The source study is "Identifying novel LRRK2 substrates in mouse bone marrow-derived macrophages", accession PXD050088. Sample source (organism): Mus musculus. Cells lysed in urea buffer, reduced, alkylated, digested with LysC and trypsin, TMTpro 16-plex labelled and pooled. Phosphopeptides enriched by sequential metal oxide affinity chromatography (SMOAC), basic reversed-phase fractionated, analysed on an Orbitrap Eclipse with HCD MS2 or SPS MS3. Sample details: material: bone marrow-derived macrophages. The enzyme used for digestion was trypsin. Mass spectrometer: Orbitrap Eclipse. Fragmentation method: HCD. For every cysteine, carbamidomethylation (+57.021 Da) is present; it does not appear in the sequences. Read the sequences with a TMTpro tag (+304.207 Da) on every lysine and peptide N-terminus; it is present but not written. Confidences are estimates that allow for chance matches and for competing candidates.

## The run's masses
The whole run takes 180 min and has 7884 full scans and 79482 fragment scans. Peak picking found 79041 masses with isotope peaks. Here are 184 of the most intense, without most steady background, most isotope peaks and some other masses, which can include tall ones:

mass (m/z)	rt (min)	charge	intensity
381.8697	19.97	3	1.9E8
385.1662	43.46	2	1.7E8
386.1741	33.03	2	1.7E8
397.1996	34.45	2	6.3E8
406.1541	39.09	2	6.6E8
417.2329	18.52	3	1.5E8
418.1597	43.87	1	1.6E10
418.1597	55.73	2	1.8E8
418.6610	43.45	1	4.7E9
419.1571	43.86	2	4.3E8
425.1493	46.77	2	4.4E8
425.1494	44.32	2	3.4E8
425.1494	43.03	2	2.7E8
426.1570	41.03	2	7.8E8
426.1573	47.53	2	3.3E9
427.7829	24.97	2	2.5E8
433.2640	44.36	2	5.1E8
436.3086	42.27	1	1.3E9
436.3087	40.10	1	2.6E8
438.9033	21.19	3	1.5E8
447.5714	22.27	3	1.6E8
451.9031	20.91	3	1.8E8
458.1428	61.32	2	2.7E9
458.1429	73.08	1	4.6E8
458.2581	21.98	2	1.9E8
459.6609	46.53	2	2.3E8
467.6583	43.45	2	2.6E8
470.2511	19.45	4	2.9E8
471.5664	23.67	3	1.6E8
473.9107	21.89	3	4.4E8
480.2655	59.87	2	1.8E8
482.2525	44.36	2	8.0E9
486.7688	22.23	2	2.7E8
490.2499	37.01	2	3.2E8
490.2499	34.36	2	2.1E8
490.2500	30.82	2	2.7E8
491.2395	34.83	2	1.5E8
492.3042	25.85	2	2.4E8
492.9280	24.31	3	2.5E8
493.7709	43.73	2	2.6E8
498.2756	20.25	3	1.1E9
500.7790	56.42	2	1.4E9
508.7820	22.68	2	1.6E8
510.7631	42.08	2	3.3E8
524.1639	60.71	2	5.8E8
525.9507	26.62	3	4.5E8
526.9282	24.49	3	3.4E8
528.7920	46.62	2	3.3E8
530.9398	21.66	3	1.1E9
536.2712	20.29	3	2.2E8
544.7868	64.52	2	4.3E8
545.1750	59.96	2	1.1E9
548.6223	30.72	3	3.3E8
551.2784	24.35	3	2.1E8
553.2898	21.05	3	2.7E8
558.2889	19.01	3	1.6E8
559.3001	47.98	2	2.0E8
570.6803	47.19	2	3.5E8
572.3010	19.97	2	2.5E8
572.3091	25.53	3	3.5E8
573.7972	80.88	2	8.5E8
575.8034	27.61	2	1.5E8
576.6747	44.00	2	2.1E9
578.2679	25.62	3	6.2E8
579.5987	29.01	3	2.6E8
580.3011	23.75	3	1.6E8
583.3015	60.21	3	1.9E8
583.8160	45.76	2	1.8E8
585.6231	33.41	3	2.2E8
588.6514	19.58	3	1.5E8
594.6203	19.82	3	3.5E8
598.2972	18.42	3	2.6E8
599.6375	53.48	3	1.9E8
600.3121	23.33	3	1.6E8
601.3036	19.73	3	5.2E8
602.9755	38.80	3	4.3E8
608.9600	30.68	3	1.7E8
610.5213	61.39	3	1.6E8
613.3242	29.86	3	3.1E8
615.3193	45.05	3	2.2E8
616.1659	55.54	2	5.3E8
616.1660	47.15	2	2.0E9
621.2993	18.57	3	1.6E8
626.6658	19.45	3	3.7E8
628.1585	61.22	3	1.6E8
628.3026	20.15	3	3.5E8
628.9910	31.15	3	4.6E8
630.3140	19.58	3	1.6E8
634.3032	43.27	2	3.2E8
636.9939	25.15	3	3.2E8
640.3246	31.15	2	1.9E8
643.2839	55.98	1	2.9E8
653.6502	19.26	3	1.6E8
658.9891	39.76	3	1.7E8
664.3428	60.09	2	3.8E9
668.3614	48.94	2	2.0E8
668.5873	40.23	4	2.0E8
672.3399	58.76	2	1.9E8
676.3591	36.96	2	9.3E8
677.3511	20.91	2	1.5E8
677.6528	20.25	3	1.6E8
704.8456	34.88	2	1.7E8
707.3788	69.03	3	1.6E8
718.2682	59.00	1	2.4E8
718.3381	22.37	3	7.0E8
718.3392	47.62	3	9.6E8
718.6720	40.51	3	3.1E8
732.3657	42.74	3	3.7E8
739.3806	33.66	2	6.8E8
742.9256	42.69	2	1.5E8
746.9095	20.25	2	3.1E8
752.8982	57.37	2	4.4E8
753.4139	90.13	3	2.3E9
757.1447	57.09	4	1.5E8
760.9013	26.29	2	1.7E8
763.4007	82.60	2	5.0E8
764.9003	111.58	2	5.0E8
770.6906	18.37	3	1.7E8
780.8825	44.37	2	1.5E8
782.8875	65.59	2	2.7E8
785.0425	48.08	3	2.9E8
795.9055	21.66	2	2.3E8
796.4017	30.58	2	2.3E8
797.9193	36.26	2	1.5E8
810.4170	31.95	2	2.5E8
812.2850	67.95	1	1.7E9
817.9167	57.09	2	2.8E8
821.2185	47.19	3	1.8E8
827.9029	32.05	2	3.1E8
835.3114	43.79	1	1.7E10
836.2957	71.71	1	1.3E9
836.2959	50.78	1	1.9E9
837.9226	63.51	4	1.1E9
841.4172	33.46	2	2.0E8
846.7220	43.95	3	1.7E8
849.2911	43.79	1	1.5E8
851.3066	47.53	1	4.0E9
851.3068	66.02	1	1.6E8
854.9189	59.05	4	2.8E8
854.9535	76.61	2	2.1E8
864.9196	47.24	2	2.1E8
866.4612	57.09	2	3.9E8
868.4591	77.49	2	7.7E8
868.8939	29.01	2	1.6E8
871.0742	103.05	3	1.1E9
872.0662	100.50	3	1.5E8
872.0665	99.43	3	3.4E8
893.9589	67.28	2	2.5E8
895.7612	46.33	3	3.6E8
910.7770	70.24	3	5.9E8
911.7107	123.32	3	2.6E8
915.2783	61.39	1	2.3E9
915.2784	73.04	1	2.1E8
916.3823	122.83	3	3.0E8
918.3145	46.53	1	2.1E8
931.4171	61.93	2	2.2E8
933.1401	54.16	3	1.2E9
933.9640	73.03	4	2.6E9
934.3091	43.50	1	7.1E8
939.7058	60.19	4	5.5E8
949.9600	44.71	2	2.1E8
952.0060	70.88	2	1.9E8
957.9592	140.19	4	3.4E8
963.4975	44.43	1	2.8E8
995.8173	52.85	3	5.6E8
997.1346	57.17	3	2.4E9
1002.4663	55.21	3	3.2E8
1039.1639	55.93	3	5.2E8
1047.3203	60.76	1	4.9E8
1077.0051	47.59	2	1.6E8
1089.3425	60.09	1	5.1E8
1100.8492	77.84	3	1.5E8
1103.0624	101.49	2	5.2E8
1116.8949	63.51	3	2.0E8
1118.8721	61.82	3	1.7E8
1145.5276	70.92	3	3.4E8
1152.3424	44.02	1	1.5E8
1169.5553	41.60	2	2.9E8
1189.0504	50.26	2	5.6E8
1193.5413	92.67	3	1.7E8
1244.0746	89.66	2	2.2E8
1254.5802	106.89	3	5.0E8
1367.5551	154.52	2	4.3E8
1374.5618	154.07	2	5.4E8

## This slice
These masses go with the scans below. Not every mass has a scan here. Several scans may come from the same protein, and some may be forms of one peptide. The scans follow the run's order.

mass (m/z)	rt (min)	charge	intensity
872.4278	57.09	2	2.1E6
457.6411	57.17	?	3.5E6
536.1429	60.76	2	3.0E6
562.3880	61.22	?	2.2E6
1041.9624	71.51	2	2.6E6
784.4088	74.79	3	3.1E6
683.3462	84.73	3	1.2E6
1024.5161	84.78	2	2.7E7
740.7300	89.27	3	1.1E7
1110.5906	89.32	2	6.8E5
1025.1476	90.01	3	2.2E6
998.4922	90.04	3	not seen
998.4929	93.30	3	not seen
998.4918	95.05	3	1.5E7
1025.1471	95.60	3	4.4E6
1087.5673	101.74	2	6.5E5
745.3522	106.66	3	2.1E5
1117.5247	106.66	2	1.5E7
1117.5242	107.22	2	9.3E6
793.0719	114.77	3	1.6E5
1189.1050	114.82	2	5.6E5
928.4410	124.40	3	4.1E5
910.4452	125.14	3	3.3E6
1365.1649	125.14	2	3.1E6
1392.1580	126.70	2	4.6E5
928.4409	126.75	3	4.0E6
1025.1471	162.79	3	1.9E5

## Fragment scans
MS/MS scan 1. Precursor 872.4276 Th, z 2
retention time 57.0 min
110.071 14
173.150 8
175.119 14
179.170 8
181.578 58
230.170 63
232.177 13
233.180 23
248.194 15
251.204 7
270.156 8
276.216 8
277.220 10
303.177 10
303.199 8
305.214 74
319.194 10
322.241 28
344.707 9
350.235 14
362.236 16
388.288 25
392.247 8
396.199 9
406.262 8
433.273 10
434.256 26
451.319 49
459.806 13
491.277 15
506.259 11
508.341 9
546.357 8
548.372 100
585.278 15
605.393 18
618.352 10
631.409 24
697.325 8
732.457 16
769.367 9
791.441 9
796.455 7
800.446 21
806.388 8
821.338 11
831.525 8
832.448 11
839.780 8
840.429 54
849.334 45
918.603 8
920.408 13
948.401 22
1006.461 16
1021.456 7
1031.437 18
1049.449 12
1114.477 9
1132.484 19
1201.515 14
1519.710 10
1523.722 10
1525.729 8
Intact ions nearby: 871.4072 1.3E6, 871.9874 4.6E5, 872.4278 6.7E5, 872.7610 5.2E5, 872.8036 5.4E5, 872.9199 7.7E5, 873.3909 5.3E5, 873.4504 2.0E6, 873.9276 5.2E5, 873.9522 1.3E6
Identified fragments:
| m/z | ion |
|---|---|
| 451.319 | y1 |
| 548.372 | y2 |
| 796.455 | y4 |
| 362.236 | b1 |
| 491.277 | b2 |
| 849.334 | b4 |
| 948.401 | b5 |
| 1049.449 | b6 |
| 631.409 | y3-CH4SO |
| 732.457 | y4-CH4SO |
| 831.525 | y5-CH4SO |
| 1031.437 | b6-H2O |
| 1132.484 | b7-CH4SO |
| 821.338 | a4 |
| 920.408 | a5 |
| 1021.456 | a6 |
| 840.429 | p-CH4SO++ |
| 305.214 | whole tag |
Possible sequences:
1. GEY(+79.97)DVTM(+15.99)PK 99%
From: AHNAK nucleoprotein (Ahnak, E9Q616)

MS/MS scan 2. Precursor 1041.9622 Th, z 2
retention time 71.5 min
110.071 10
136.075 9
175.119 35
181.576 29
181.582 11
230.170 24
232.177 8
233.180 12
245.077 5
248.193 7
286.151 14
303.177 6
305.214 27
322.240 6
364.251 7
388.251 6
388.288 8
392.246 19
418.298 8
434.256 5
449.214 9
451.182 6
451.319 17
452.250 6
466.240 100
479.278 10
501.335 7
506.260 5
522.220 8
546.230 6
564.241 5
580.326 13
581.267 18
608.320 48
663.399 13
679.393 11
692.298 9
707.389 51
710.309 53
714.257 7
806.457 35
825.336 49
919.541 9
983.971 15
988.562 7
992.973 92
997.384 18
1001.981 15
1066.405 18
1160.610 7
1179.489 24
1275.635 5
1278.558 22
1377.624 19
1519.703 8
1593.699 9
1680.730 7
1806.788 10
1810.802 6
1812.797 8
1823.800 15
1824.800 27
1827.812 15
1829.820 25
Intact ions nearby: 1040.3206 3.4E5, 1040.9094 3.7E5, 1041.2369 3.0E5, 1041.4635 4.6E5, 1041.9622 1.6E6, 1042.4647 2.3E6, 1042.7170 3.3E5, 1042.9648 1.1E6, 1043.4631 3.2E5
Identified fragments:
| m/z | ion |
|---|---|
| 175.119 | y1 |
| 303.177 | y2 |
| 466.240 | y3 |
| 581.267 | y4 |
| 710.309 | y5 |
| 825.336 | y6 |
| 997.384 | y8 |
| 392.246 | b1 |
| 479.278 | b2 |
| 608.320 | b3 |
| 707.389 | b4 |
| 806.457 | b5 |
| 919.541 | b6 |
| 286.151 | y2-NH3 |
| 449.214 | y3-NH3 |
| 564.241 | y4-NH3 |
| 692.298 | y5-H2O |
| 1066.405 | y9-H3PO4 |
| 1179.489 | y10-H3PO4 |
| 1278.558 | y11-H3PO4 |
| 1377.624 | y12-H3PO4 |
| 1593.699 | y14-H3PO4 |
| 988.562 | b7-H3PO4 |
| 1160.610 | b9-H3PO4 |
| 1275.635 | b10-H3PO4 |
| 1519.703 | b12-H3PO4 |
| 364.251 | a1 |
| 580.326 | a3 |
| 679.393 | a4 |
| 992.973 | p-H3PO4++ |
| 245.077 | internal DE |
| 136.075 | imm. Y |
| 305.214 | whole tag |
Possible sequences:
1. SSEVVLS(+79.97)GDDEDYQR 99%
From: AHNAK nucleoprotein (Ahnak, E9Q616)

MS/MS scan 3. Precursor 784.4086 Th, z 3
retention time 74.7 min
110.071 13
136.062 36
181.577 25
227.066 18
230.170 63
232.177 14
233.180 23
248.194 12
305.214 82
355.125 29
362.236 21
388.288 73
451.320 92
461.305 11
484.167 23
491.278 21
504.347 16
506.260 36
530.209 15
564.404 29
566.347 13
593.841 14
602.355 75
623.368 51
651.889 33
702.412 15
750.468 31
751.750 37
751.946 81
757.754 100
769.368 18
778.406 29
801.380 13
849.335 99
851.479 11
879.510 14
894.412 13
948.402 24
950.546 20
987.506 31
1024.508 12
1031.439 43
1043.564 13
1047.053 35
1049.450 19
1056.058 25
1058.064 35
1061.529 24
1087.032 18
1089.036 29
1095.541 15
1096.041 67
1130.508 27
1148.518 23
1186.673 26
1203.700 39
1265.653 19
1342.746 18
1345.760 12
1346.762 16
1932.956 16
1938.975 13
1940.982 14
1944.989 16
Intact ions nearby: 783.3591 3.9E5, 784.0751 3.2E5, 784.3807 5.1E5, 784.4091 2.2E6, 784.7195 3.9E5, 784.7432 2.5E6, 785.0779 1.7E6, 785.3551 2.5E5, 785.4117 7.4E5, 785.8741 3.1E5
Identified fragments:
| m/z | ion |
|---|---|
| 451.320 | y1 |
| 564.404 | y2 |
| 750.468 | y4 |
| 879.510 | y5 |
| 950.546 | y6 |
| 1203.700 | y8 |
| 602.355 | y8++ |
| 651.889 | y9++ |
| 702.412 | y10++ |
| 751.946 | y11++ |
| 362.236 | b1 |
| 491.278 | b2 |
| 849.335 | b4 |
| 948.402 | b5 |
| 1049.450 | b6 |
| 1148.518 | b7 |
| 801.380 | b11++ |
| 894.412 | b13++ |
| 1186.673 | y8-NH3 |
| 593.841 | y8-NH3++ |
| 1031.439 | b6-H2O |
| 1130.508 | b7-H2O |
| 751.750 | p-H3PO4+++ |
| 778.406 | p-H2O+++ |
| 305.214 | whole tag |
Possible sequences:
1. GEY(+79.97)DVTVPRAEGEIK 99%
From: AHNAK nucleoprotein (Ahnak, E9Q616)

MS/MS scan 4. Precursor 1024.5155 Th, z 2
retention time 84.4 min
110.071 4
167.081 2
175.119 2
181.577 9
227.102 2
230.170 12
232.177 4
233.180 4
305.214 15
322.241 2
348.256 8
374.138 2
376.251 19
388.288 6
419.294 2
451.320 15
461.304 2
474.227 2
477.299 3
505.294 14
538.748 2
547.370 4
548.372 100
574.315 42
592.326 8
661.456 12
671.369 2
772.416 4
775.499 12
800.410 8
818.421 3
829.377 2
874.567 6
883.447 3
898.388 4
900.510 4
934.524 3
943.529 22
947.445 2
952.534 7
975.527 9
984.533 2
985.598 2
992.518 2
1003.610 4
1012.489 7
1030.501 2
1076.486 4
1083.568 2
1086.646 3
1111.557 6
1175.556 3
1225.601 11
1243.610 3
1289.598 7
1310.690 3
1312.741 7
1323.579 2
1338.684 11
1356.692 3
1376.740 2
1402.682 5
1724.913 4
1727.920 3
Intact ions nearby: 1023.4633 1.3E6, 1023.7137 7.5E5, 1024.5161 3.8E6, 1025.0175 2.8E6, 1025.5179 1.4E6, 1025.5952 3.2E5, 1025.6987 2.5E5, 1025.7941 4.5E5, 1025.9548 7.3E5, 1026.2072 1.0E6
Identified fragments:
| m/z | ion |
|---|---|
| 451.320 | y1 |
| 548.372 | y2 |
| 661.456 | y3 |
| 775.499 | y4 |
| 874.567 | y5 |
| 1003.610 | y6 |
| 1376.740 | y9 |
| 376.251 | b1 |
| 505.294 | b2 |
| 898.388 | b5 |
| 985.598 | y6-H2O |
| 1086.646 | y7-CH4SO |
| 1312.741 | y9-CH4SO |
| 574.315 | b3-H3PO4 |
| 671.369 | b4-H3PO4 |
| 800.410 | b5-H3PO4 |
| 947.445 | b6-H3PO4 |
| 1076.486 | b7-H3PO4 |
| 1175.556 | b8-H3PO4 |
| 1289.598 | b9-H3PO4 |
| 1323.579 | b9-CH4SO |
| 1402.682 | b10-H3PO4 |
| 348.256 | a1 |
| 477.299 | a2 |
| 975.527 | p-H3PO4++ |
| 992.518 | p-CH4SO++ |
| 227.102 | internal PE |
| 374.138 | internal PEM(+15.99) |
| 305.214 | whole tag |
Possible sequences:
1. AES(+79.97)PEM(+15.99)EVNLPK 99%
From: AHNAK nucleoprotein (Ahnak, E9Q616)

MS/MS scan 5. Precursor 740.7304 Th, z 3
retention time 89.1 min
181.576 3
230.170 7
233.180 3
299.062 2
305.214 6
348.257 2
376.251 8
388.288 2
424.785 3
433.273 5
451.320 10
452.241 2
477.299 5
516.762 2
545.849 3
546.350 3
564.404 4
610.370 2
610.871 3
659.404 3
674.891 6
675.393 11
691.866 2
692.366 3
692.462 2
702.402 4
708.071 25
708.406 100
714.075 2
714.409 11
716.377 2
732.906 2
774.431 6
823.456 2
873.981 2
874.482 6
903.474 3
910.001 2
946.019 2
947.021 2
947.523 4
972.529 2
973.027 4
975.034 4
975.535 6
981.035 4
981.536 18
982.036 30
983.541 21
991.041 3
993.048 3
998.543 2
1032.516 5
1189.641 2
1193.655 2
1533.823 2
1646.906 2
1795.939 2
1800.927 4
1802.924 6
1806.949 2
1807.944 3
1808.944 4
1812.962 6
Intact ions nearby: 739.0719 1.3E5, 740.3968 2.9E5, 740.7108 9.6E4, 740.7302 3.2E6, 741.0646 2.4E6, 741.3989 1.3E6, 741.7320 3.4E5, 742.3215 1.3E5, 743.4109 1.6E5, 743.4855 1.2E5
Identified fragments:
| m/z | ion |
|---|---|
| 451.320 | y1 |
| 564.404 | y2 |
| 692.462 | y3 |
| 424.785 | y4++ |
| 545.849 | y6++ |
| 610.370 | y7++ |
| 674.891 | y8++ |
| 376.251 | b1 |
| 477.299 | b2 |
| 823.456 | y11-H3PO4++ |
| 873.981 | y12-H3PO4++ |
| 659.404 | b4-H3PO4 |
| 774.431 | b5-H3PO4 |
| 903.474 | b6-H3PO4 |
| 1032.516 | b7-H3PO4 |
| 348.257 | a1 |
| 708.071 | p-H3PO4+++ |
| 305.214 | whole tag |
| 546.350 | y6++ isotope |
Possible sequences:
1. ATIS(+79.97)DEEIERQLK 99%
From: Charged multivesicular body protein 2b (Chmp2b, Q8BJF9)

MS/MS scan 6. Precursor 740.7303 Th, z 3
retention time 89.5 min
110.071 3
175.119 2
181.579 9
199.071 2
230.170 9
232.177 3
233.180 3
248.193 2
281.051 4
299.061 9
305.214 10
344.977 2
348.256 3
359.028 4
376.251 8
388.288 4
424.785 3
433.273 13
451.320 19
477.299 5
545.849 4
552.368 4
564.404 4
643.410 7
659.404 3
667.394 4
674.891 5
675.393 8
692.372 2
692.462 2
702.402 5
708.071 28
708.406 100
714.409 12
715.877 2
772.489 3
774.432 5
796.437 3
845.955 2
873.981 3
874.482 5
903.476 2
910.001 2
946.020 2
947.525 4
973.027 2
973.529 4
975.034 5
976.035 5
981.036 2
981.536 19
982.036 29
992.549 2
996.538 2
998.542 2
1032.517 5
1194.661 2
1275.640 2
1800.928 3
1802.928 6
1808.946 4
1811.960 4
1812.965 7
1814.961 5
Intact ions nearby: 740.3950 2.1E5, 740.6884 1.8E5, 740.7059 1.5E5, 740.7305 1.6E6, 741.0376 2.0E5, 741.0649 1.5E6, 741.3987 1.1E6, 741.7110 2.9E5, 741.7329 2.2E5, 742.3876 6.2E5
The same precursor as scan 5 and at about the same time. Recurring here: that scan's b1, b2, y1, y2, y3, y4++, y6++ and y8++.
Identified fragments:
| m/z | ion |
|---|---|
| 451.320 | y1 |
| 564.404 | y2 |
| 692.462 | y3 |
| 424.785 | y4++ |
| 545.849 | y6++ |
| 674.891 | y8++ |
| 376.251 | b1 |
| 477.299 | b2 |
| 873.981 | y12-H3PO4++ |
| 659.404 | b4-H3PO4 |
| 774.432 | b5-H3PO4 |
| 903.476 | b6-H3PO4 |
| 1032.517 | b7-H3PO4 |
| 715.877 | b10-H3PO4++ |
| 348.256 | a1 |
| 708.071 | p-H3PO4+++ |
| 305.214 | whole tag |
| 675.393 | y8++ isotope |
| 874.482 | y12-H3PO4++ isotope |
Possible sequences:
1. ATIS(+79.97)DEEIERQLK 99%
From: Charged multivesicular body protein 2b (Chmp2b, Q8BJF9)

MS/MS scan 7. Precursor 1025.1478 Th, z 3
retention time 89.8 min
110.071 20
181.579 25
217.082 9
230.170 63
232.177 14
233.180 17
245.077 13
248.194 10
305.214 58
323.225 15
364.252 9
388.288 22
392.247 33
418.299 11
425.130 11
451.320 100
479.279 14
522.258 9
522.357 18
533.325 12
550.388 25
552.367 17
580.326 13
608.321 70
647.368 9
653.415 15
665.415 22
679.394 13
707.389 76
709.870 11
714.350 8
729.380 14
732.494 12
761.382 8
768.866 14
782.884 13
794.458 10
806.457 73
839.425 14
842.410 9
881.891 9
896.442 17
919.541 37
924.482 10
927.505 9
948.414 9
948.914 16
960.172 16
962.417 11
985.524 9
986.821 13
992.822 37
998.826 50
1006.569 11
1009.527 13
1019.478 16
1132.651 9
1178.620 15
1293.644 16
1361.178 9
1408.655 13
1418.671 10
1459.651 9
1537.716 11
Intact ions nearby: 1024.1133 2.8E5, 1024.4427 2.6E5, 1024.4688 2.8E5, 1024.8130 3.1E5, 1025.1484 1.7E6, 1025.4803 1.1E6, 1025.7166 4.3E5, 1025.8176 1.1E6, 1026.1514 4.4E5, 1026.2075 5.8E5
Against scan 2, the neutral mass is about 990.51 Da heavier. The peaks in common include scan 2's b1, b2, b3, b4, b5 and b6.
Identified fragments:
| m/z | ion |
|---|---|
| 451.320 | y1 |
| 552.367 | y2 |
| 653.415 | y3 |
| 896.442 | y4 |
| 1009.527 | y5 |
| 768.866 | y8++ |
| 948.414 | y11++ |
| 392.247 | b1 |
| 479.279 | b2 |
| 608.321 | b3 |
| 707.389 | b4 |
| 806.457 | b5 |
| 919.541 | b6 |
| 1006.569 | b7 |
| 1178.620 | b9 |
| 1293.644 | b10 |
| 1537.716 | b12 |
| 881.891 | y10-H2O++ |
| 364.252 | a1 |
| 580.326 | a3 |
| 679.394 | a4 |
| 1019.478 | p-NH3+++ |
| 217.082 | internal SE |
| 245.077 | internal DE |
| 305.214 | whole tag |
| 948.914 | y11++ isotope |
Possible sequences:
1. SSEVVLSGDDEDY(+79.97)QRIY(+79.97)TTK 99%
From: AHNAK nucleoprotein (Ahnak, E9Q616)

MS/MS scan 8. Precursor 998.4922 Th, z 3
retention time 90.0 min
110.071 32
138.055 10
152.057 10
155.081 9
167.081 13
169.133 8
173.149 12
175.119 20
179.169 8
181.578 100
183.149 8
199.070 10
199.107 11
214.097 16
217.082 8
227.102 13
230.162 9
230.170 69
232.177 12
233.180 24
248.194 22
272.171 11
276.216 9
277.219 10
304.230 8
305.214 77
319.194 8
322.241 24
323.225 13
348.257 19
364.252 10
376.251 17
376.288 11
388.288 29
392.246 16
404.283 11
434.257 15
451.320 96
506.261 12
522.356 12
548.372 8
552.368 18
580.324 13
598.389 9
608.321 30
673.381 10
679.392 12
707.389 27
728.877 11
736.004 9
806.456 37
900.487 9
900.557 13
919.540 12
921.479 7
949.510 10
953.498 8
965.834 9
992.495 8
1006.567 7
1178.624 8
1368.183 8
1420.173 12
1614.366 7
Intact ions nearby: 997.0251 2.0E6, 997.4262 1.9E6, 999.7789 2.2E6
Identified fragments:
| m/z | ion |
|---|---|
| 451.320 | y1 |
| 552.368 | y2 |
| 728.877 | y8++ |
| 392.246 | b1 |
| 608.321 | b3 |
| 707.389 | b4 |
| 806.456 | b5 |
| 919.540 | b6 |
| 1006.567 | b7 |
| 1178.624 | b9 |
| 364.252 | a1 |
| 580.324 | a3 |
| 679.392 | a4 |
| 965.834 | p-H3PO4+++ |
| 992.495 | p-H2O+++ |
| 305.214 | whole tag |
Possible sequences:
1. SSEVVLSGDDEDYQRIY(+79.97)TTK 45%
2. SSEVVLSGDDEDYQRIYT(+79.97)TK 30%
3. SSEVVLSGDDEDY(+79.97)QRIYTTK 20%
From: AHNAK nucleoprotein (Ahnak, E9Q616)

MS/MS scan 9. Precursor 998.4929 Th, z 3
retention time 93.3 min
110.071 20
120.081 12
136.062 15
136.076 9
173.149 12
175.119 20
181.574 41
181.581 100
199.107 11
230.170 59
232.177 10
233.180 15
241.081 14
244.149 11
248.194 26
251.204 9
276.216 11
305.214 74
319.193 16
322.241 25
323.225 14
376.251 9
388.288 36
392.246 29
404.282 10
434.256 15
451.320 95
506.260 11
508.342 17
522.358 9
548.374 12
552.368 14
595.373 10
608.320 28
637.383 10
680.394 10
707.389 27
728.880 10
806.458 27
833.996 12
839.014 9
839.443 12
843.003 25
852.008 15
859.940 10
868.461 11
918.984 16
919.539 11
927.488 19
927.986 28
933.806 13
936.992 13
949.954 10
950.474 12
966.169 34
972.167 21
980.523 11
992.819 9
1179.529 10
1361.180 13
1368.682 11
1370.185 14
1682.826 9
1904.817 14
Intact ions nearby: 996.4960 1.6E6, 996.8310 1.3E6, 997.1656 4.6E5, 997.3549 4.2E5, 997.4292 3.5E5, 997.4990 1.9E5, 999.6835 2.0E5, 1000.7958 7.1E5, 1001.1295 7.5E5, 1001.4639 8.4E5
Identified fragments:
| m/z | ion |
|---|---|
| 451.320 | y1 |
| 552.368 | y2 |
| 728.880 | y8++ |
| 392.246 | b1 |
| 608.320 | b3 |
| 707.389 | b4 |
| 806.458 | b5 |
| 919.539 | b6 |
| 992.819 | p-NH3+++ |
| 136.076 | imm. Y |
| 305.214 | whole tag |
Possible sequences:
1. SSEVVLSGDDEDYQRIY(+79.97)TTK 45%
2. SSEVVLSGDDEDY(+79.97)QRIYTTK 25%
3. SSEVVLSGDDEDYQRIYT(+79.97)TK 15%
From: AHNAK nucleoprotein (Ahnak, E9Q616)

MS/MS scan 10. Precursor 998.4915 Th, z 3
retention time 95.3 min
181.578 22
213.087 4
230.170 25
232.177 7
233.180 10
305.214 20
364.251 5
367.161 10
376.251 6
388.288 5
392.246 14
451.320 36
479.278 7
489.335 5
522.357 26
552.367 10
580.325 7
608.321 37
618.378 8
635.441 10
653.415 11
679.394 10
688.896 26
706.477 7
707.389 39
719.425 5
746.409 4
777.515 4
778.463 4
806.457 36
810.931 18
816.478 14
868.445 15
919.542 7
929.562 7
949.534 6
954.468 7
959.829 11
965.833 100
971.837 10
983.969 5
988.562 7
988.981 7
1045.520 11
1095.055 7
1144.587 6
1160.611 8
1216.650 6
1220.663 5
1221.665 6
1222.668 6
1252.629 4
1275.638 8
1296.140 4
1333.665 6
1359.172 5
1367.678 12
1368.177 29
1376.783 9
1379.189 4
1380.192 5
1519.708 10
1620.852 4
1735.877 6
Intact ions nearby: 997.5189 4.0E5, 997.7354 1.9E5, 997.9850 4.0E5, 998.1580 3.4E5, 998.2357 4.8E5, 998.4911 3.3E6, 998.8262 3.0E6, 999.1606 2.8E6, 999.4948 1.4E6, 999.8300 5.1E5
Against scan 7, the neutral mass is about 79.97 Da lighter. The peaks in common include that scan's b2, b3, b4, b5, b6, y1, y2 and y3. Moved by the same mass: that scan's y4 to 816.478, y5 to 929.562.
Identified fragments:
| m/z | ion |
|---|---|
| 451.320 | y1 |
| 552.367 | y2 |
| 653.415 | y3 |
| 816.478 | y4 |
| 929.562 | y5 |
| 1376.783 | y8 |
| 688.896 | y8++ |
| 746.409 | y9++ |
| 1620.852 | y10 |
| 810.931 | y10++ |
| 1735.877 | y11 |
| 868.445 | y11++ |
| 954.468 | y13++ |
| 392.246 | b1 |
| 479.278 | b2 |
| 608.321 | b3 |
| 707.389 | b4 |
| 806.457 | b5 |
| 919.542 | b6 |
| 988.981 | y14-H3PO4++ |
| 1045.520 | y15-H3PO4++ |
| 1095.055 | y16-H3PO4++ |
| 1144.587 | y17-H3PO4++ |
| 1252.629 | y19-H3PO4++ |
| 988.562 | b7-H3PO4 |
| 1160.611 | b9-H3PO4 |
| 1275.638 | b10-H3PO4 |
| 1519.708 | b12-H3PO4 |
| 983.969 | b15-H3PO4++ |
| 364.251 | a1 |
| 580.325 | a3 |
| 679.394 | a4 |
| 778.463 | a5 |
| 965.833 | p-H3PO4+++ |
| 305.214 | whole tag |
Possible sequences:
1. SSEVVLS(+79.97)GDDEDYQRIYTTK 99%
From: AHNAK nucleoprotein (Ahnak, E9Q616)

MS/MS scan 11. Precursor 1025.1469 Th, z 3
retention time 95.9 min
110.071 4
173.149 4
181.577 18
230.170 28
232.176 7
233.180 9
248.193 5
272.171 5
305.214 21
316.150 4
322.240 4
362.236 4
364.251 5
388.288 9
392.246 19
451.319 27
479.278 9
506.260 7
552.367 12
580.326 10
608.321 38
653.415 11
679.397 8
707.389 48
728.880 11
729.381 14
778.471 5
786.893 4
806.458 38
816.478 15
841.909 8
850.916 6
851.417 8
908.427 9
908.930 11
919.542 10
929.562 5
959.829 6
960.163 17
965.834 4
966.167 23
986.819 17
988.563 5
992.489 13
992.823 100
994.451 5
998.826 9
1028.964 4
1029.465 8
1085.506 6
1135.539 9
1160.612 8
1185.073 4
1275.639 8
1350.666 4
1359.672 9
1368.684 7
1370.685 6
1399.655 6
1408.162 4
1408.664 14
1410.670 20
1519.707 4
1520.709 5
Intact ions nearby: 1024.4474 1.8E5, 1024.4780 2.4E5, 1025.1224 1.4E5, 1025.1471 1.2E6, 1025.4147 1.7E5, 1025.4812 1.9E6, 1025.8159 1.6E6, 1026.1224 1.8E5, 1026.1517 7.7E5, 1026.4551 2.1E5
The same precursor as scan 7, but 6 min later. A modification may sit on another residue here, which would move the fragments between the two sites. Recurring here: that scan's b2, b3, b4, b5, b6, y1, y2 and y3.
Identified fragments:
| m/z | ion |
|---|---|
| 451.319 | y1 |
| 552.367 | y2 |
| 653.415 | y3 |
| 816.478 | y4 |
| 929.562 | y5 |
| 728.880 | y8++ |
| 850.916 | y10++ |
| 908.427 | y11++ |
| 994.451 | y13++ |
| 392.246 | b1 |
| 479.278 | b2 |
| 608.321 | b3 |
| 707.389 | b4 |
| 806.458 | b5 |
| 919.542 | b6 |
| 841.909 | y10-H2O++ |
| 1028.964 | y14-H3PO4++ |
| 1085.506 | y15-H3PO4++ |
| 988.563 | b7-H3PO4 |
| 1160.612 | b9-H3PO4 |
| 1275.639 | b10-H3PO4 |
| 1519.707 | b12-H3PO4 |
| 364.251 | a1 |
| 580.326 | a3 |
| 679.397 | a4 |
| 992.489 | p-H3PO4+++ |
| 316.150 | internal SEV |
| 305.214 | whole tag |
| 729.381 | y8++ isotope |
| 851.417 | y10++ isotope |
| 908.930 | y11++ isotope |
| 1029.465 | y14-H3PO4++ isotope |
| 1520.709 | b12-H3PO4 isotope |
Possible sequences:
1. SSEVVLS(+79.97)GDDEDY(+79.97)QRIYTTK 99%
From: AHNAK nucleoprotein (Ahnak, E9Q616)

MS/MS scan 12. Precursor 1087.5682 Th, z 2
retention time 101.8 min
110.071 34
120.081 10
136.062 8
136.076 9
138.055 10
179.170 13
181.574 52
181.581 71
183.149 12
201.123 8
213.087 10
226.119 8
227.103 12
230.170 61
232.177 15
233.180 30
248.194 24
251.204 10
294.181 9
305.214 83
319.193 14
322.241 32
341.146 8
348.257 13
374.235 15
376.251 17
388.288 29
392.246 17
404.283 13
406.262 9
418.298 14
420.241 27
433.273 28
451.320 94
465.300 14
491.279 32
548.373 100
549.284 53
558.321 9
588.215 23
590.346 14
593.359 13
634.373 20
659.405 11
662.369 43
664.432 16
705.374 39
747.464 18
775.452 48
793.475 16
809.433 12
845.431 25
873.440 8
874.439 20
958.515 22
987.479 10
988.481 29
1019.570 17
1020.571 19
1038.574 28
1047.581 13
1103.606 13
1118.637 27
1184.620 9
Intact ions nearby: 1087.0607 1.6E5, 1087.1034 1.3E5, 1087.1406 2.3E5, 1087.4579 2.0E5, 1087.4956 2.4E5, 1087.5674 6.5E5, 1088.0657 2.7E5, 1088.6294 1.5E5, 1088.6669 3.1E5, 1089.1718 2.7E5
Identified fragments:
| m/z | ion |
|---|---|
| 451.320 | y1 |
| 664.432 | y4 |
| 793.475 | y5 |
| 1118.637 | y8 |
| 376.251 | b1 |
| 491.279 | b2 |
| 590.346 | b3 |
| 705.374 | b4 |
| 845.431 | b6-H3PO4 |
| 958.515 | b7-H3PO4 |
| 1184.620 | b9-H3PO4 |
| 348.257 | a1 |
| 1038.574 | p-H3PO4++ |
| 305.214 | whole tag |
Possible sequences:
1. ADVDAS(+79.97)LPEVEGGVK 98%
From: AHNAK nucleoprotein (Ahnak, E9Q616)

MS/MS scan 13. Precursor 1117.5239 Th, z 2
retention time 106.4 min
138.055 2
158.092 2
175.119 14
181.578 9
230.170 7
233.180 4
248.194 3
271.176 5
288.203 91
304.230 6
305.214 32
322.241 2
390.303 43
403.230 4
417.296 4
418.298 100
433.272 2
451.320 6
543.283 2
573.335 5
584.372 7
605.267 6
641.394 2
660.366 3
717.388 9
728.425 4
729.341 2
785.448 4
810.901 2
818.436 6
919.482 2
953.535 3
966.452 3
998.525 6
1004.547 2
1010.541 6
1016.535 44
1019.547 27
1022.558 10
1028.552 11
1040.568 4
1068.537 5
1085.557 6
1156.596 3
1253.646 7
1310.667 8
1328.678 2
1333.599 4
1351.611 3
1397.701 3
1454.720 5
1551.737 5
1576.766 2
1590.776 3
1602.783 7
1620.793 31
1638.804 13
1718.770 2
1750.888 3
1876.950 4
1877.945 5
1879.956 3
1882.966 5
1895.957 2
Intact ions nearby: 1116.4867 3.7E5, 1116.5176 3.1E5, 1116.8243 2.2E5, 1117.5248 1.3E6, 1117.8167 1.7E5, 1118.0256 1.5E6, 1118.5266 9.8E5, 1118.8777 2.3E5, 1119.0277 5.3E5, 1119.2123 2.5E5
Identified fragments:
| m/z | ion |
|---|---|
| 175.119 | y1 |
| 288.203 | y2 |
| 403.230 | y3 |
| 573.335 | y5 |
| 660.366 | y6 |
| 717.388 | y7 |
| 818.436 | y8 |
| 919.482 | y9 |
| 1016.535 | y10 |
| 418.298 | b1 |
| 158.092 | y1-NH3 |
| 271.176 | y2-NH3 |
| 998.525 | y10-H2O |
| 1085.557 | y11-H3PO4 |
| 543.283 | y11-H3PO4++ |
| 1156.596 | y12-H3PO4 |
| 1253.646 | y13-H3PO4 |
| 1310.667 | y14-H3PO4 |
| 1397.701 | y15-H3PO4 |
| 1454.720 | y16-H3PO4 |
| 1718.770 | y18-H3PO4 |
| 584.372 | b3-H3PO4 |
| 641.394 | b4-H3PO4 |
| 728.425 | b5-H3PO4 |
| 785.448 | b6-H3PO4 |
| 953.535 | b8-H3PO4 |
| 390.303 | a1 |
| 1068.537 | p-H3PO4++ |
| 305.214 | whole tag |
Possible sequences:
1. LPS(+79.97)GSGPAS(+79.97)PTTGSAVDIR 98%
From: AHNAK nucleoprotein (Ahnak, E9Q616)

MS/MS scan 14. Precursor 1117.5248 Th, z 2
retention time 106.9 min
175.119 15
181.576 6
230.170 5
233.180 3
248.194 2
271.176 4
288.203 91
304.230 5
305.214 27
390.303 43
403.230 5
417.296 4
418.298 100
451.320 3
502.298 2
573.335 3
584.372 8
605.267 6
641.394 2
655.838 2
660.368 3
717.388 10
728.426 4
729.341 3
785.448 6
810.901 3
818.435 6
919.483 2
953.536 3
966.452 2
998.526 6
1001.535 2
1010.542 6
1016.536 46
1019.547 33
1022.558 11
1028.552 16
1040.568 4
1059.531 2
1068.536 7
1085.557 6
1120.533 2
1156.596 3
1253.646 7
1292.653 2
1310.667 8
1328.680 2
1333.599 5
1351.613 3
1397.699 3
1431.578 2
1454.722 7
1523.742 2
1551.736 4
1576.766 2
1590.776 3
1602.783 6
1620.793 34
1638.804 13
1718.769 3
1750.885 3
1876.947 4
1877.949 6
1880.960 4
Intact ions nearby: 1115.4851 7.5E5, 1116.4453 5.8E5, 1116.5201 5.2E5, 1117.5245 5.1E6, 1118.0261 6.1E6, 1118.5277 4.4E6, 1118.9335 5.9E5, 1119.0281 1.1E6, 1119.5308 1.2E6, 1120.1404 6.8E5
The same precursor as scan 13 and at about the same time. Shared peaks include scan 13's y2, y3, y5, y6, y7, y8, y9 and y10.
Identified fragments:
| m/z | ion |
|---|---|
| 175.119 | y1 |
| 288.203 | y2 |
| 403.230 | y3 |
| 502.298 | y4 |
| 573.335 | y5 |
| 660.368 | y6 |
| 717.388 | y7 |
| 818.435 | y8 |
| 919.483 | y9 |
| 1016.536 | y10 |
| 1351.613 | y13 |
| 418.298 | b1 |
| 271.176 | y2-NH3 |
| 998.526 | y10-H2O |
| 1085.557 | y11-H3PO4 |
| 1156.596 | y12-H3PO4 |
| 1253.646 | y13-H3PO4 |
| 1310.667 | y14-H3PO4 |
| 655.838 | y14-H3PO4++ |
| 1397.699 | y15-H3PO4 |
| 1454.722 | y16-H3PO4 |
| 1718.769 | y18-H3PO4 |
| 584.372 | b3-H3PO4 |
| 641.394 | b4-H3PO4 |
| 728.426 | b5-H3PO4 |
| 785.448 | b6-H3PO4 |
| 953.536 | b8-H3PO4 |
| 1120.533 | b9-H3PO4 |
| 390.303 | a1 |
| 1068.536 | p-H3PO4++ |
| 305.214 | whole tag |
Possible sequences:
1. LPS(+79.97)GSGPAS(+79.97)PTTGSAVDIR 99%
From: AHNAK nucleoprotein (Ahnak, E9Q616)

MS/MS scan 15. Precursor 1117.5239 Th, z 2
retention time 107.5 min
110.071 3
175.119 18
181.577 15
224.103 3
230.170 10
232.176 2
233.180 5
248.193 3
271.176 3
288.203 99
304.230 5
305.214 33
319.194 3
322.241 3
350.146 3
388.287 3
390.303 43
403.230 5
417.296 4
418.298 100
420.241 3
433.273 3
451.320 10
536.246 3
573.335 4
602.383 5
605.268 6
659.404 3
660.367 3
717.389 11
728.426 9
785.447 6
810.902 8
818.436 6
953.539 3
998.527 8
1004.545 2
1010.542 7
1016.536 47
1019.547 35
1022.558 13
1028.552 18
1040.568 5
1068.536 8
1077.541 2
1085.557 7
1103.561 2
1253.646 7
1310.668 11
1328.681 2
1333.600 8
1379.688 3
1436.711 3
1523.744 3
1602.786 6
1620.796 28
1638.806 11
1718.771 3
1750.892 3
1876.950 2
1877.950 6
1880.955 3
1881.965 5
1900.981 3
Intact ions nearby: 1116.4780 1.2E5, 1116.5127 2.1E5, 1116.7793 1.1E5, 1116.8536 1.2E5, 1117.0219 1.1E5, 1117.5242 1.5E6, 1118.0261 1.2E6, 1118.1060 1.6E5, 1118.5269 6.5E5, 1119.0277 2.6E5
Same precursor as scan 13. A modification may sit on another residue here, which would move the fragments between the two sites. Recurring here: scan 13's y1, y2, y3, y5, y6, y7, y8 and y10.
Identified fragments:
| m/z | ion |
|---|---|
| 175.119 | y1 |
| 288.203 | y2 |
| 403.230 | y3 |
| 573.335 | y5 |
| 660.367 | y6 |
| 717.389 | y7 |
| 818.436 | y8 |
| 1016.536 | y10 |
| 418.298 | b1 |
| 602.383 | b3 |
| 659.404 | b4 |
| 271.176 | y2-NH3 |
| 998.527 | y10-H2O |
| 1085.557 | y11-H3PO4 |
| 1253.646 | y13-H3PO4 |
| 1310.668 | y14-H3PO4 |
| 1718.771 | y18-H3PO4 |
| 728.426 | b5-H3PO4 |
| 785.447 | b6-H3PO4 |
| 953.539 | b8-H3PO4 |
| 390.303 | a1 |
| 1068.536 | p-H3PO4++ |
| 305.214 | whole tag |
Possible sequences:
1. LPSGS(+79.97)GPAS(+79.97)PTTGSAVDIR 90%
2. LPSGS(+79.97)GPASPT(+79.97)TGSAVDIR 5%
From: AHNAK nucleoprotein (Ahnak, E9Q616)

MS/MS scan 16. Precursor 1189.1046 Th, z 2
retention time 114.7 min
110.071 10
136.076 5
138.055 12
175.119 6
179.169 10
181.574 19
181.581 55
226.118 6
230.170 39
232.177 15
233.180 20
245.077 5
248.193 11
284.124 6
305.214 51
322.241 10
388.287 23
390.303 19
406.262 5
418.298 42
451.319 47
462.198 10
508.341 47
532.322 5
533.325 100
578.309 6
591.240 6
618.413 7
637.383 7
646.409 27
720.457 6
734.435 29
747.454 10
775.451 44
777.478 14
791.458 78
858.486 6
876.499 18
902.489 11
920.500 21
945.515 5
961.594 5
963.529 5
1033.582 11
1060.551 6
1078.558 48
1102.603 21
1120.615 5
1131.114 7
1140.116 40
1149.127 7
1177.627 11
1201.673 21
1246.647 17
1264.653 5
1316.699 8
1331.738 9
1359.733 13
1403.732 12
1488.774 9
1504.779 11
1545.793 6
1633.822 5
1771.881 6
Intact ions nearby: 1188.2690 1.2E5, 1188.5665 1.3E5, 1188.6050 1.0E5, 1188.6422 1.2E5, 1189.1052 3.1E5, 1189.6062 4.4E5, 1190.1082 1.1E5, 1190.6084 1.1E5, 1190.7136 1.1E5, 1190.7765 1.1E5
Identified fragments:
| m/z | ion |
|---|---|
| 451.319 | y1 |
| 508.341 | y2 |
| 637.383 | y3 |
| 734.435 | y4 |
| 791.458 | y5 |
| 920.500 | y6 |
| 1033.582 | y7 |
| 418.298 | b1 |
| 533.325 | b2 |
| 646.409 | b3 |
| 775.451 | b4 |
| 876.499 | b5 |
| 963.529 | b6 |
| 1078.558 | b7 |
| 1177.627 | b8 |
| 902.489 | y6-H2O |
| 1102.603 | y8-H3PO4 |
| 1201.673 | y9-H3PO4 |
| 1316.699 | y10-H3PO4 |
| 1403.732 | y11-H3PO4 |
| 1504.779 | y12-H3PO4 |
| 1633.822 | y13-H3PO4 |
| 858.486 | b5-H2O |
| 945.515 | b6-H2O |
| 1060.551 | b7-H2O |
| 1246.647 | b9-H3PO4 |
| 1359.733 | b10-H3PO4 |
| 1488.774 | b11-H3PO4 |
| 1545.793 | b12-H3PO4 |
| 1771.881 | b14-H3PO4 |
| 390.303 | a1 |
| 618.413 | a3 |
| 747.454 | a4 |
| 1140.116 | p-H3PO4++ |
| 284.124 | internal EGP |
| 305.214 | whole tag |
Possible sequences:
1. LDIETSDVS(+79.97)LEGPEGK 99%
From: AHNAK nucleoprotein (Ahnak, E9Q616)

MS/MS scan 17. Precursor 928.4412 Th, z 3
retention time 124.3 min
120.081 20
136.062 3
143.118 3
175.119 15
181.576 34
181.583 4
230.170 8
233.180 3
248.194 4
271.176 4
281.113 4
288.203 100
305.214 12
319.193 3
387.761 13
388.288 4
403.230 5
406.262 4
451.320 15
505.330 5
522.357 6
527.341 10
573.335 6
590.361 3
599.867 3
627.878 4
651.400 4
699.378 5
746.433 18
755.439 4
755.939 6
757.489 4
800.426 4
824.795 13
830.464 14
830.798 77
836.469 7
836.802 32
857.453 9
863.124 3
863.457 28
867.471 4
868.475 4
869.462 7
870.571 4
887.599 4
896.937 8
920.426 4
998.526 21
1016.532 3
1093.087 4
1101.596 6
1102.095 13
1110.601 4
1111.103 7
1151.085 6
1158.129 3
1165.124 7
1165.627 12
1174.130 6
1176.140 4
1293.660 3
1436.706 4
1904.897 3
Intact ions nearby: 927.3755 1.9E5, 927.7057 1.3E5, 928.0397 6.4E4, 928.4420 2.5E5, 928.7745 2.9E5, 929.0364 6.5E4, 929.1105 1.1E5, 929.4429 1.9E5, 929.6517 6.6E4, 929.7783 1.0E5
Against scan 14, this peptide measures about 549.27 Da heavier. The peaks in common include that scan's y1, y2, y3 and y5.
Identified fragments:
| m/z | ion |
|---|---|
| 175.119 | y1 |
| 288.203 | y2 |
| 403.230 | y3 |
| 573.335 | y5 |
| 406.262 | b1 |
| 505.330 | b2 |
| 387.761 | b4++ |
| 887.599 | b5 |
| 271.176 | y2-NH3 |
| 699.378 | y7-H3PO4 |
| 800.426 | y8-H3PO4 |
| 998.526 | y10-H3PO4 |
| 757.489 | b4-NH3 |
| 870.571 | b5-NH3 |
| 527.341 | b7-H3PO4++ |
| 627.878 | b10-H3PO4++ |
| 305.214 | whole tag |
Possible sequences:
1. TVIRLPS(+79.97)GSGPAS(+79.97)PTTGS(+79.97)AVDIR 80%
2. TVIRLPS(+79.97)GSGPAS(+79.97)PTT(+79.97)GSAVDIR 5%
From: AHNAK nucleoprotein (Ahnak, E9Q616)

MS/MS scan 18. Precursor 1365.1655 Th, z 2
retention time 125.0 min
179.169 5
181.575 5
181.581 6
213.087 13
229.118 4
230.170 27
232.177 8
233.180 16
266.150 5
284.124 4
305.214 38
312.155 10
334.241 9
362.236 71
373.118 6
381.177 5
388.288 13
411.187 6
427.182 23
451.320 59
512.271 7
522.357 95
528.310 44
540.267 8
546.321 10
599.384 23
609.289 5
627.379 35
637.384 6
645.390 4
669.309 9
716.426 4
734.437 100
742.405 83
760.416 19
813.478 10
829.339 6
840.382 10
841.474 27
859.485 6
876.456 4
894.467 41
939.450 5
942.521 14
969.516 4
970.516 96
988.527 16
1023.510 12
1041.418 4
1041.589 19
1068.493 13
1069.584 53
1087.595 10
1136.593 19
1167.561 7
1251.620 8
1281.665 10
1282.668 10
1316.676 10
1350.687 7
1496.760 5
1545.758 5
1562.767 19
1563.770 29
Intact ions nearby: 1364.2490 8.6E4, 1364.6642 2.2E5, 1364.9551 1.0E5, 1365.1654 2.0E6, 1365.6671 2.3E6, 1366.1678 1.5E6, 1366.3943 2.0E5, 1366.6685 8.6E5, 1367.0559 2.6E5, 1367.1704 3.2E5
Identified fragments:
| m/z | ion |
|---|---|
| 451.320 | y1 |
| 522.357 | y2 |
| 637.384 | y3 |
| 734.437 | y4 |
| 894.467 | y5 |
| 1023.510 | y6 |
| 1136.593 | y7 |
| 1251.620 | y8 |
| 1350.687 | y9 |
| 1562.767 | y11 |
| 362.236 | b1 |
| 840.382 | b5 |
| 939.450 | b6 |
| 1068.493 | b7 |
| 1167.561 | b8 |
| 716.426 | y4-H2O |
| 876.456 | y5-H2O |
| 528.310 | b3-H3PO4 |
| 627.379 | b4-H3PO4 |
| 742.405 | b5-H3PO4 |
| 841.474 | b6-H3PO4 |
| 970.516 | b7-H3PO4 |
| 1069.584 | b8-H3PO4 |
| 1281.665 | b10-H3PO4 |
| 334.241 | a1 |
| 213.087 | internal PD |
| 229.118 | internal VE |
| 284.124 | internal PDA |
| 312.155 | internal VPD |
| 373.118 | internal CPD |
| 427.182 | internal PDVD |
| 540.267 | internal PDVDL |
| 669.309 | internal PDVDLE |
| 305.214 | whole tag |
| 1282.668 | b10-H3PO4 isotope |
| 1563.770 | y11 isotope |
Possible sequences:
1. GPS(+79.97)VDVEVPDVDLECPDAK 99%
From: AHNAK nucleoprotein (Ahnak, E9Q616)

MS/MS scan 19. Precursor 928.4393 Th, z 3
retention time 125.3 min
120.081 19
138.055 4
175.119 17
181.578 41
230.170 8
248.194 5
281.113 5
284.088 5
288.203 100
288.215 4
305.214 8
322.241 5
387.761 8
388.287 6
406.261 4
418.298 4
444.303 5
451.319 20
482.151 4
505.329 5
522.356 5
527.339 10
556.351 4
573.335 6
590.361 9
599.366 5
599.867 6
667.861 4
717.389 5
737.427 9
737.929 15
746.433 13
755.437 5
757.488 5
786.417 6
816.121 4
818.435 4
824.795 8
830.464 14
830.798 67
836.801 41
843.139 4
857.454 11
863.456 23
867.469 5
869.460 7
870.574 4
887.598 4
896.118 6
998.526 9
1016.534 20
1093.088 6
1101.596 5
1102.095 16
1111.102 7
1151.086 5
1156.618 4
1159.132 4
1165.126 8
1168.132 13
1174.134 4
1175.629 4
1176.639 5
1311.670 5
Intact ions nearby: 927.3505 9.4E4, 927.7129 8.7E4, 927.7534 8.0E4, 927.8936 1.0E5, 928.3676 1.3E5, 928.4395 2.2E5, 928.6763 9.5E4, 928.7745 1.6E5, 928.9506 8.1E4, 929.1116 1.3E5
Against scan 14, this peptide measures about 549.26 Da heavier. Shared peaks include scan 14's y1, y2, y5, y7, y8 and y10.
Identified fragments:
| m/z | ion |
|---|---|
| 175.119 | y1 |
| 288.203 | y2 |
| 573.335 | y5 |
| 717.389 | y7 |
| 818.435 | y8 |
| 1016.534 | y10 |
| 406.261 | b1 |
| 505.329 | b2 |
| 387.761 | b4++ |
| 887.598 | b5 |
| 444.303 | b5++ |
| 998.526 | y10-H2O |
| 757.488 | b4-NH3 |
| 870.574 | b5-NH3 |
| 527.339 | b7-H3PO4++ |
| 667.861 | b10-H3PO4++ |
| 305.214 | whole tag |
Possible sequences:
1. TVIRLPS(+79.97)GS(+79.97)GPAS(+79.97)PTTGSAVDIR 95%
From: AHNAK nucleoprotein (Ahnak, E9Q616)

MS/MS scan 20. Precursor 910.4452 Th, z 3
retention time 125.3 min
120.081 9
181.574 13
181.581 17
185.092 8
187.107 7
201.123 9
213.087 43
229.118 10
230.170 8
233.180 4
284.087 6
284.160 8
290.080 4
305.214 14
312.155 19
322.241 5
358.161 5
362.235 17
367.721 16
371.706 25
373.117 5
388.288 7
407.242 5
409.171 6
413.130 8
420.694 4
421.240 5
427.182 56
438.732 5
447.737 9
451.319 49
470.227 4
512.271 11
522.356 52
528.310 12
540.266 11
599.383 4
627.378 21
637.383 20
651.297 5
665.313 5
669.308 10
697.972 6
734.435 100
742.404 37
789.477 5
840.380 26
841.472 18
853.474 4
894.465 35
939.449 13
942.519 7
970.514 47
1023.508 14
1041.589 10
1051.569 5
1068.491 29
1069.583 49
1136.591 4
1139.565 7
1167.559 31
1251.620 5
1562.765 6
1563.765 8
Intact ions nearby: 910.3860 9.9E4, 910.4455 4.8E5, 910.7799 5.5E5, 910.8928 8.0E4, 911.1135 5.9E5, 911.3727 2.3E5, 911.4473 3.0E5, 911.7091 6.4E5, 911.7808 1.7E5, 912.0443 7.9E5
Same neutral mass as scan 18, in a different charge state and at about the same time. Shared peaks include that scan's y2, y3, y4, y5, y6, y7, y8 and y11.
Identified fragments:
| m/z | ion |
|---|---|
| 451.319 | y1 |
| 522.356 | y2 |
| 637.383 | y3 |
| 734.435 | y4 |
| 367.721 | y4++ |
| 894.465 | y5 |
| 447.737 | y5++ |
| 1023.508 | y6 |
| 1136.591 | y7 |
| 1251.620 | y8 |
| 1562.765 | y11 |
| 362.235 | b1 |
| 840.380 | b5 |
| 939.449 | b6 |
| 1068.491 | b7 |
| 1167.559 | b8 |
| 438.732 | y5-H2O++ |
| 528.310 | b3-H3PO4 |
| 627.378 | b4-H3PO4 |
| 742.404 | b5-H3PO4 |
| 841.472 | b6-H3PO4 |
| 970.514 | b7-H3PO4 |
| 1069.583 | b8-H3PO4 |
| 1139.565 | a8 |
| 185.092 | internal PD-CO |
| 201.123 | internal VE-CO |
| 213.087 | internal PD |
| 229.118 | internal VE |
| 290.080 | internal EC |
| 312.155 | internal VPD |
| 358.161 | internal DLE |
| 373.117 | internal CPD |
| 427.182 | internal PDVD |
| 540.266 | internal PDVDL |
| 669.308 | internal PDVDLE |
| 305.214 | whole tag |
| 1563.765 | y11 isotope |
Possible sequences:
1. GPS(+79.97)VDVEVPDVDLECPDAK 99%
From: AHNAK nucleoprotein (Ahnak, E9Q616)

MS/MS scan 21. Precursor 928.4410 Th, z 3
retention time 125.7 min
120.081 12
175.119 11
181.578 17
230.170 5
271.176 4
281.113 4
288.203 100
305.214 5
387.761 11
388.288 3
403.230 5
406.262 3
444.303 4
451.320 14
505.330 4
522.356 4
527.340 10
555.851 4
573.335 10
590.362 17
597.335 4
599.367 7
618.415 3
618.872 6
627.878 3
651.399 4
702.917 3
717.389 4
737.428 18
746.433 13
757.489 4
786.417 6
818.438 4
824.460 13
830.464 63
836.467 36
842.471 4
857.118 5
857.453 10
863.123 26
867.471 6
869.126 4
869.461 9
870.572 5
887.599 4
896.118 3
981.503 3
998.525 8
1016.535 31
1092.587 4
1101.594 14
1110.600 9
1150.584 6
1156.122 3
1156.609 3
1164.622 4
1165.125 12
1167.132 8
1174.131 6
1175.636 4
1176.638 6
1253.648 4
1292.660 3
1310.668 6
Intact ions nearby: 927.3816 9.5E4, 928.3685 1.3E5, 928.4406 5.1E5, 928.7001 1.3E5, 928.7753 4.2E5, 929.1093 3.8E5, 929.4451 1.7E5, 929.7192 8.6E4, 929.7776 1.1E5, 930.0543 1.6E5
The same precursor as scan 19 and at about the same time. Recurring here: scan 19's b5, b5++, y1, y2, y5, y7, y8 and y10.
Identified fragments:
| m/z | ion |
|---|---|
| 175.119 | y1 |
| 288.203 | y2 |
| 403.230 | y3 |
| 573.335 | y5 |
| 717.389 | y7 |
| 818.438 | y8 |
| 1016.535 | y10 |
| 406.262 | b1 |
| 505.330 | b2 |
| 618.415 | b3 |
| 387.761 | b4++ |
| 887.599 | b5 |
| 444.303 | b5++ |
| 271.176 | y2-NH3 |
| 998.525 | y10-H2O |
| 1253.648 | y13-H3PO4 |
| 1310.668 | y14-H3PO4 |
| 757.489 | b4-NH3 |
| 870.572 | b5-NH3 |
| 527.340 | b7-H3PO4++ |
| 555.851 | b8-H3PO4++ |
| 305.214 | whole tag |
Possible sequences:
1. TVIRLPS(+79.97)GS(+79.97)GPAS(+79.97)PTTGSAVDIR 98%
From: AHNAK nucleoprotein (Ahnak, E9Q616)

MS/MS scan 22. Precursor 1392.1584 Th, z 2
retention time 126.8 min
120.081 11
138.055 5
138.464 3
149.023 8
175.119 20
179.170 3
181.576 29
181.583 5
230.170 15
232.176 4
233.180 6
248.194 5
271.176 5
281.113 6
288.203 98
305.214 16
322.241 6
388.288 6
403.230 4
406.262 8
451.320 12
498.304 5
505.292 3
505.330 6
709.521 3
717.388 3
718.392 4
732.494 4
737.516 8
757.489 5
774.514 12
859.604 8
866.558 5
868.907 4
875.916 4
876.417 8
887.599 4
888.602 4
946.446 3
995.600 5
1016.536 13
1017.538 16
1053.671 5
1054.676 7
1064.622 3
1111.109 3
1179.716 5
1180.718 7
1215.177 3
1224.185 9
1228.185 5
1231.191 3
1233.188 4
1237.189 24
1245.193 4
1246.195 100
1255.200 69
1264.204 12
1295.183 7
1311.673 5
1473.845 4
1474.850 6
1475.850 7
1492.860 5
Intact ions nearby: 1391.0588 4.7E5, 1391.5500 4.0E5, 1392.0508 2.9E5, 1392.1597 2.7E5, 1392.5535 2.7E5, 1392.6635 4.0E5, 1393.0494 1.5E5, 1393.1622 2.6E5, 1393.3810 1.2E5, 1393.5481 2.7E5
Same neutral mass as scan 21, in a different charge state. The peaks in common include scan 21's b1, b2, b5, y1, y2, y3, y7 and y10.
Identified fragments:
| m/z | ion |
|---|---|
| 175.119 | y1 |
| 288.203 | y2 |
| 403.230 | y3 |
| 717.388 | y7 |
| 1016.536 | y10 |
| 406.262 | b1 |
| 505.330 | b2 |
| 774.514 | b4 |
| 887.599 | b5 |
| 271.176 | y2-NH3 |
| 757.489 | b4-NH3 |
| 1053.671 | b7-H3PO4 |
| 859.604 | a5 |
| 305.214 | whole tag |
| 888.602 | b5 isotope |
| 1017.538 | y10 isotope |
Possible sequences:
1. TVIRLPS(+79.97)GS(+79.97)GPAS(+79.97)PTTGSAVDIR 80%
From: AHNAK nucleoprotein (Ahnak, E9Q616), if the peptide is right

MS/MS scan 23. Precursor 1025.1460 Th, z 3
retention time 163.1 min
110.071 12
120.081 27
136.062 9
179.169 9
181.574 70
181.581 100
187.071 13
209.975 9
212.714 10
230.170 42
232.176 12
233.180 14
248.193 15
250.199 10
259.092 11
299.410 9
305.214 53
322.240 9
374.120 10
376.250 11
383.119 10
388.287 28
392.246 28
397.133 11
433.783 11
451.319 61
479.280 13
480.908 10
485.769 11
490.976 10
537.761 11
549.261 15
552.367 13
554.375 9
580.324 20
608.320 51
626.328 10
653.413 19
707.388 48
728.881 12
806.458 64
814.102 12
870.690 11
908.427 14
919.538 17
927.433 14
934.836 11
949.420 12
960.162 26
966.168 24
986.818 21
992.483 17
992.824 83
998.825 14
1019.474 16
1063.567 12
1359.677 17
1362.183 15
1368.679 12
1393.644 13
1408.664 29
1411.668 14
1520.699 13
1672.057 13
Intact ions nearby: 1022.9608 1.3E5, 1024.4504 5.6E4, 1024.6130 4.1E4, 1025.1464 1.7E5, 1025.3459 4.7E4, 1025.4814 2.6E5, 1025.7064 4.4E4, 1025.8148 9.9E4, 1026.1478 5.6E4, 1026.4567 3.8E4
The same precursor as scan 11, but 67 min later. A modification may sit on another residue here, which would move the fragments between the two sites. Recurring here: scan 11's b4, b5, b6, y1, y2, y3, y8++ and y11++.
Identified fragments:
| m/z | ion |
|---|---|
| 451.319 | y1 |
| 552.367 | y2 |
| 653.413 | y3 |
| 728.881 | y8++ |
| 908.427 | y11++ |
| 392.246 | b1 |
| 479.280 | b2 |
| 608.320 | b3 |
| 707.388 | b4 |
| 806.458 | b5 |
| 919.538 | b6 |
| 580.324 | a3 |
| 992.483 | p-H3PO4+++ |
| 1019.474 | p-NH3+++ |
| 305.214 | whole tag |
Possible sequences:
1. SSEVVLS(+79.97)GDDEDYQRIY(+79.97)TTK 60%
2. SSEVVLS(+79.97)GDDEDY(+79.97)QRIYTTK 35%
From: AHNAK nucleoprotein (Ahnak, E9Q616)

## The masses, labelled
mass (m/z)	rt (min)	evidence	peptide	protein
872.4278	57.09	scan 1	GEY(+79.97)DVTM(+15.99)PK	Ahnak
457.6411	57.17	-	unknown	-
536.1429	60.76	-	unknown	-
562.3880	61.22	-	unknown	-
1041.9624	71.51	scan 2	SSEVVLS(+79.97)GDDEDYQR	Ahnak
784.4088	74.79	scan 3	GEY(+79.97)DVTVPRAEGEIK	Ahnak
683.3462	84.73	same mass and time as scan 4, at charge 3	AES(+79.97)PEM(+15.99)EVNLPK	Ahnak
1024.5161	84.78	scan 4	AES(+79.97)PEM(+15.99)EVNLPK	Ahnak
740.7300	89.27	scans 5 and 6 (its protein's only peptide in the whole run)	ATIS(+79.97)DEEIERQLK	Chmp2b (rests on one peptide)
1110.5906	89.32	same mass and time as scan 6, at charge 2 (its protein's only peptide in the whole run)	ATIS(+79.97)DEEIERQLK	Chmp2b (rests on one peptide)
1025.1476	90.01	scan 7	SSEVVLSGDDEDY(+79.97)QRIY(+79.97)TTK	Ahnak
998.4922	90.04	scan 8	SSEVVLSGDDEDYQRIY(+79.97)TTK (site uncertain)	Ahnak
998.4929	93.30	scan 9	SSEVVLSGDDEDYQRIY(+79.97)TTK (site uncertain)	Ahnak
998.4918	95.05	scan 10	SSEVVLS(+79.97)GDDEDYQRIYTTK	Ahnak
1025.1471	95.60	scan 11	SSEVVLS(+79.97)GDDEDY(+79.97)QRIYTTK	Ahnak
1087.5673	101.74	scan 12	ADVDAS(+79.97)LPEVEGGVK	Ahnak
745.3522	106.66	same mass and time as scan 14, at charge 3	LPS(+79.97)GSGPAS(+79.97)PTTGSAVDIR	Ahnak
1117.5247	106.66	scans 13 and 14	LPS(+79.97)GSGPAS(+79.97)PTTGSAVDIR	Ahnak
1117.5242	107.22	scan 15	LPSGS(+79.97)GPAS(+79.97)PTTGSAVDIR (site uncertain)	Ahnak
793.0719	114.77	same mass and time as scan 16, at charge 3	LDIETSDVS(+79.97)LEGPEGK	Ahnak
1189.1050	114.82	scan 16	LDIETSDVS(+79.97)LEGPEGK	Ahnak
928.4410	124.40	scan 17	TVIRLPS(+79.97)GSGPAS(+79.97)PTTGS(+79.97)AVDIR (site uncertain)	Ahnak
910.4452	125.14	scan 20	GPS(+79.97)VDVEVPDVDLECPDAK	Ahnak
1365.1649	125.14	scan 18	GPS(+79.97)VDVEVPDVDLECPDAK	Ahnak
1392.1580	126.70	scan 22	TVIRLPS(+79.97)GS(+79.97)GPAS(+79.97)PTTGSAVDIR (uncertain)	Ahnak, if the peptide is right
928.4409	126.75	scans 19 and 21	TVIRLPS(+79.97)GS(+79.97)GPAS(+79.97)PTTGSAVDIR	Ahnak
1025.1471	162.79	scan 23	SSEVVLS(+79.97)GDDEDYQRIY(+79.97)TTK (site uncertain)	Ahnak

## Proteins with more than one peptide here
- Scans 1, 2, 3, 4, 7, 8, 9, 10, 11, 12, 13, 14, 15, 16, 17, 18, 19, 20, 21 and 23: 10 peptides of AHNAK nucleoprotein (Ahnak, E9Q616). These scans cover residues 110-129, 205-227, 833-847, 891-902, 961-969, 1161-1176, 1462-1476 and 1998-2016 of its 5656 residues. Scan 22 may belong here too.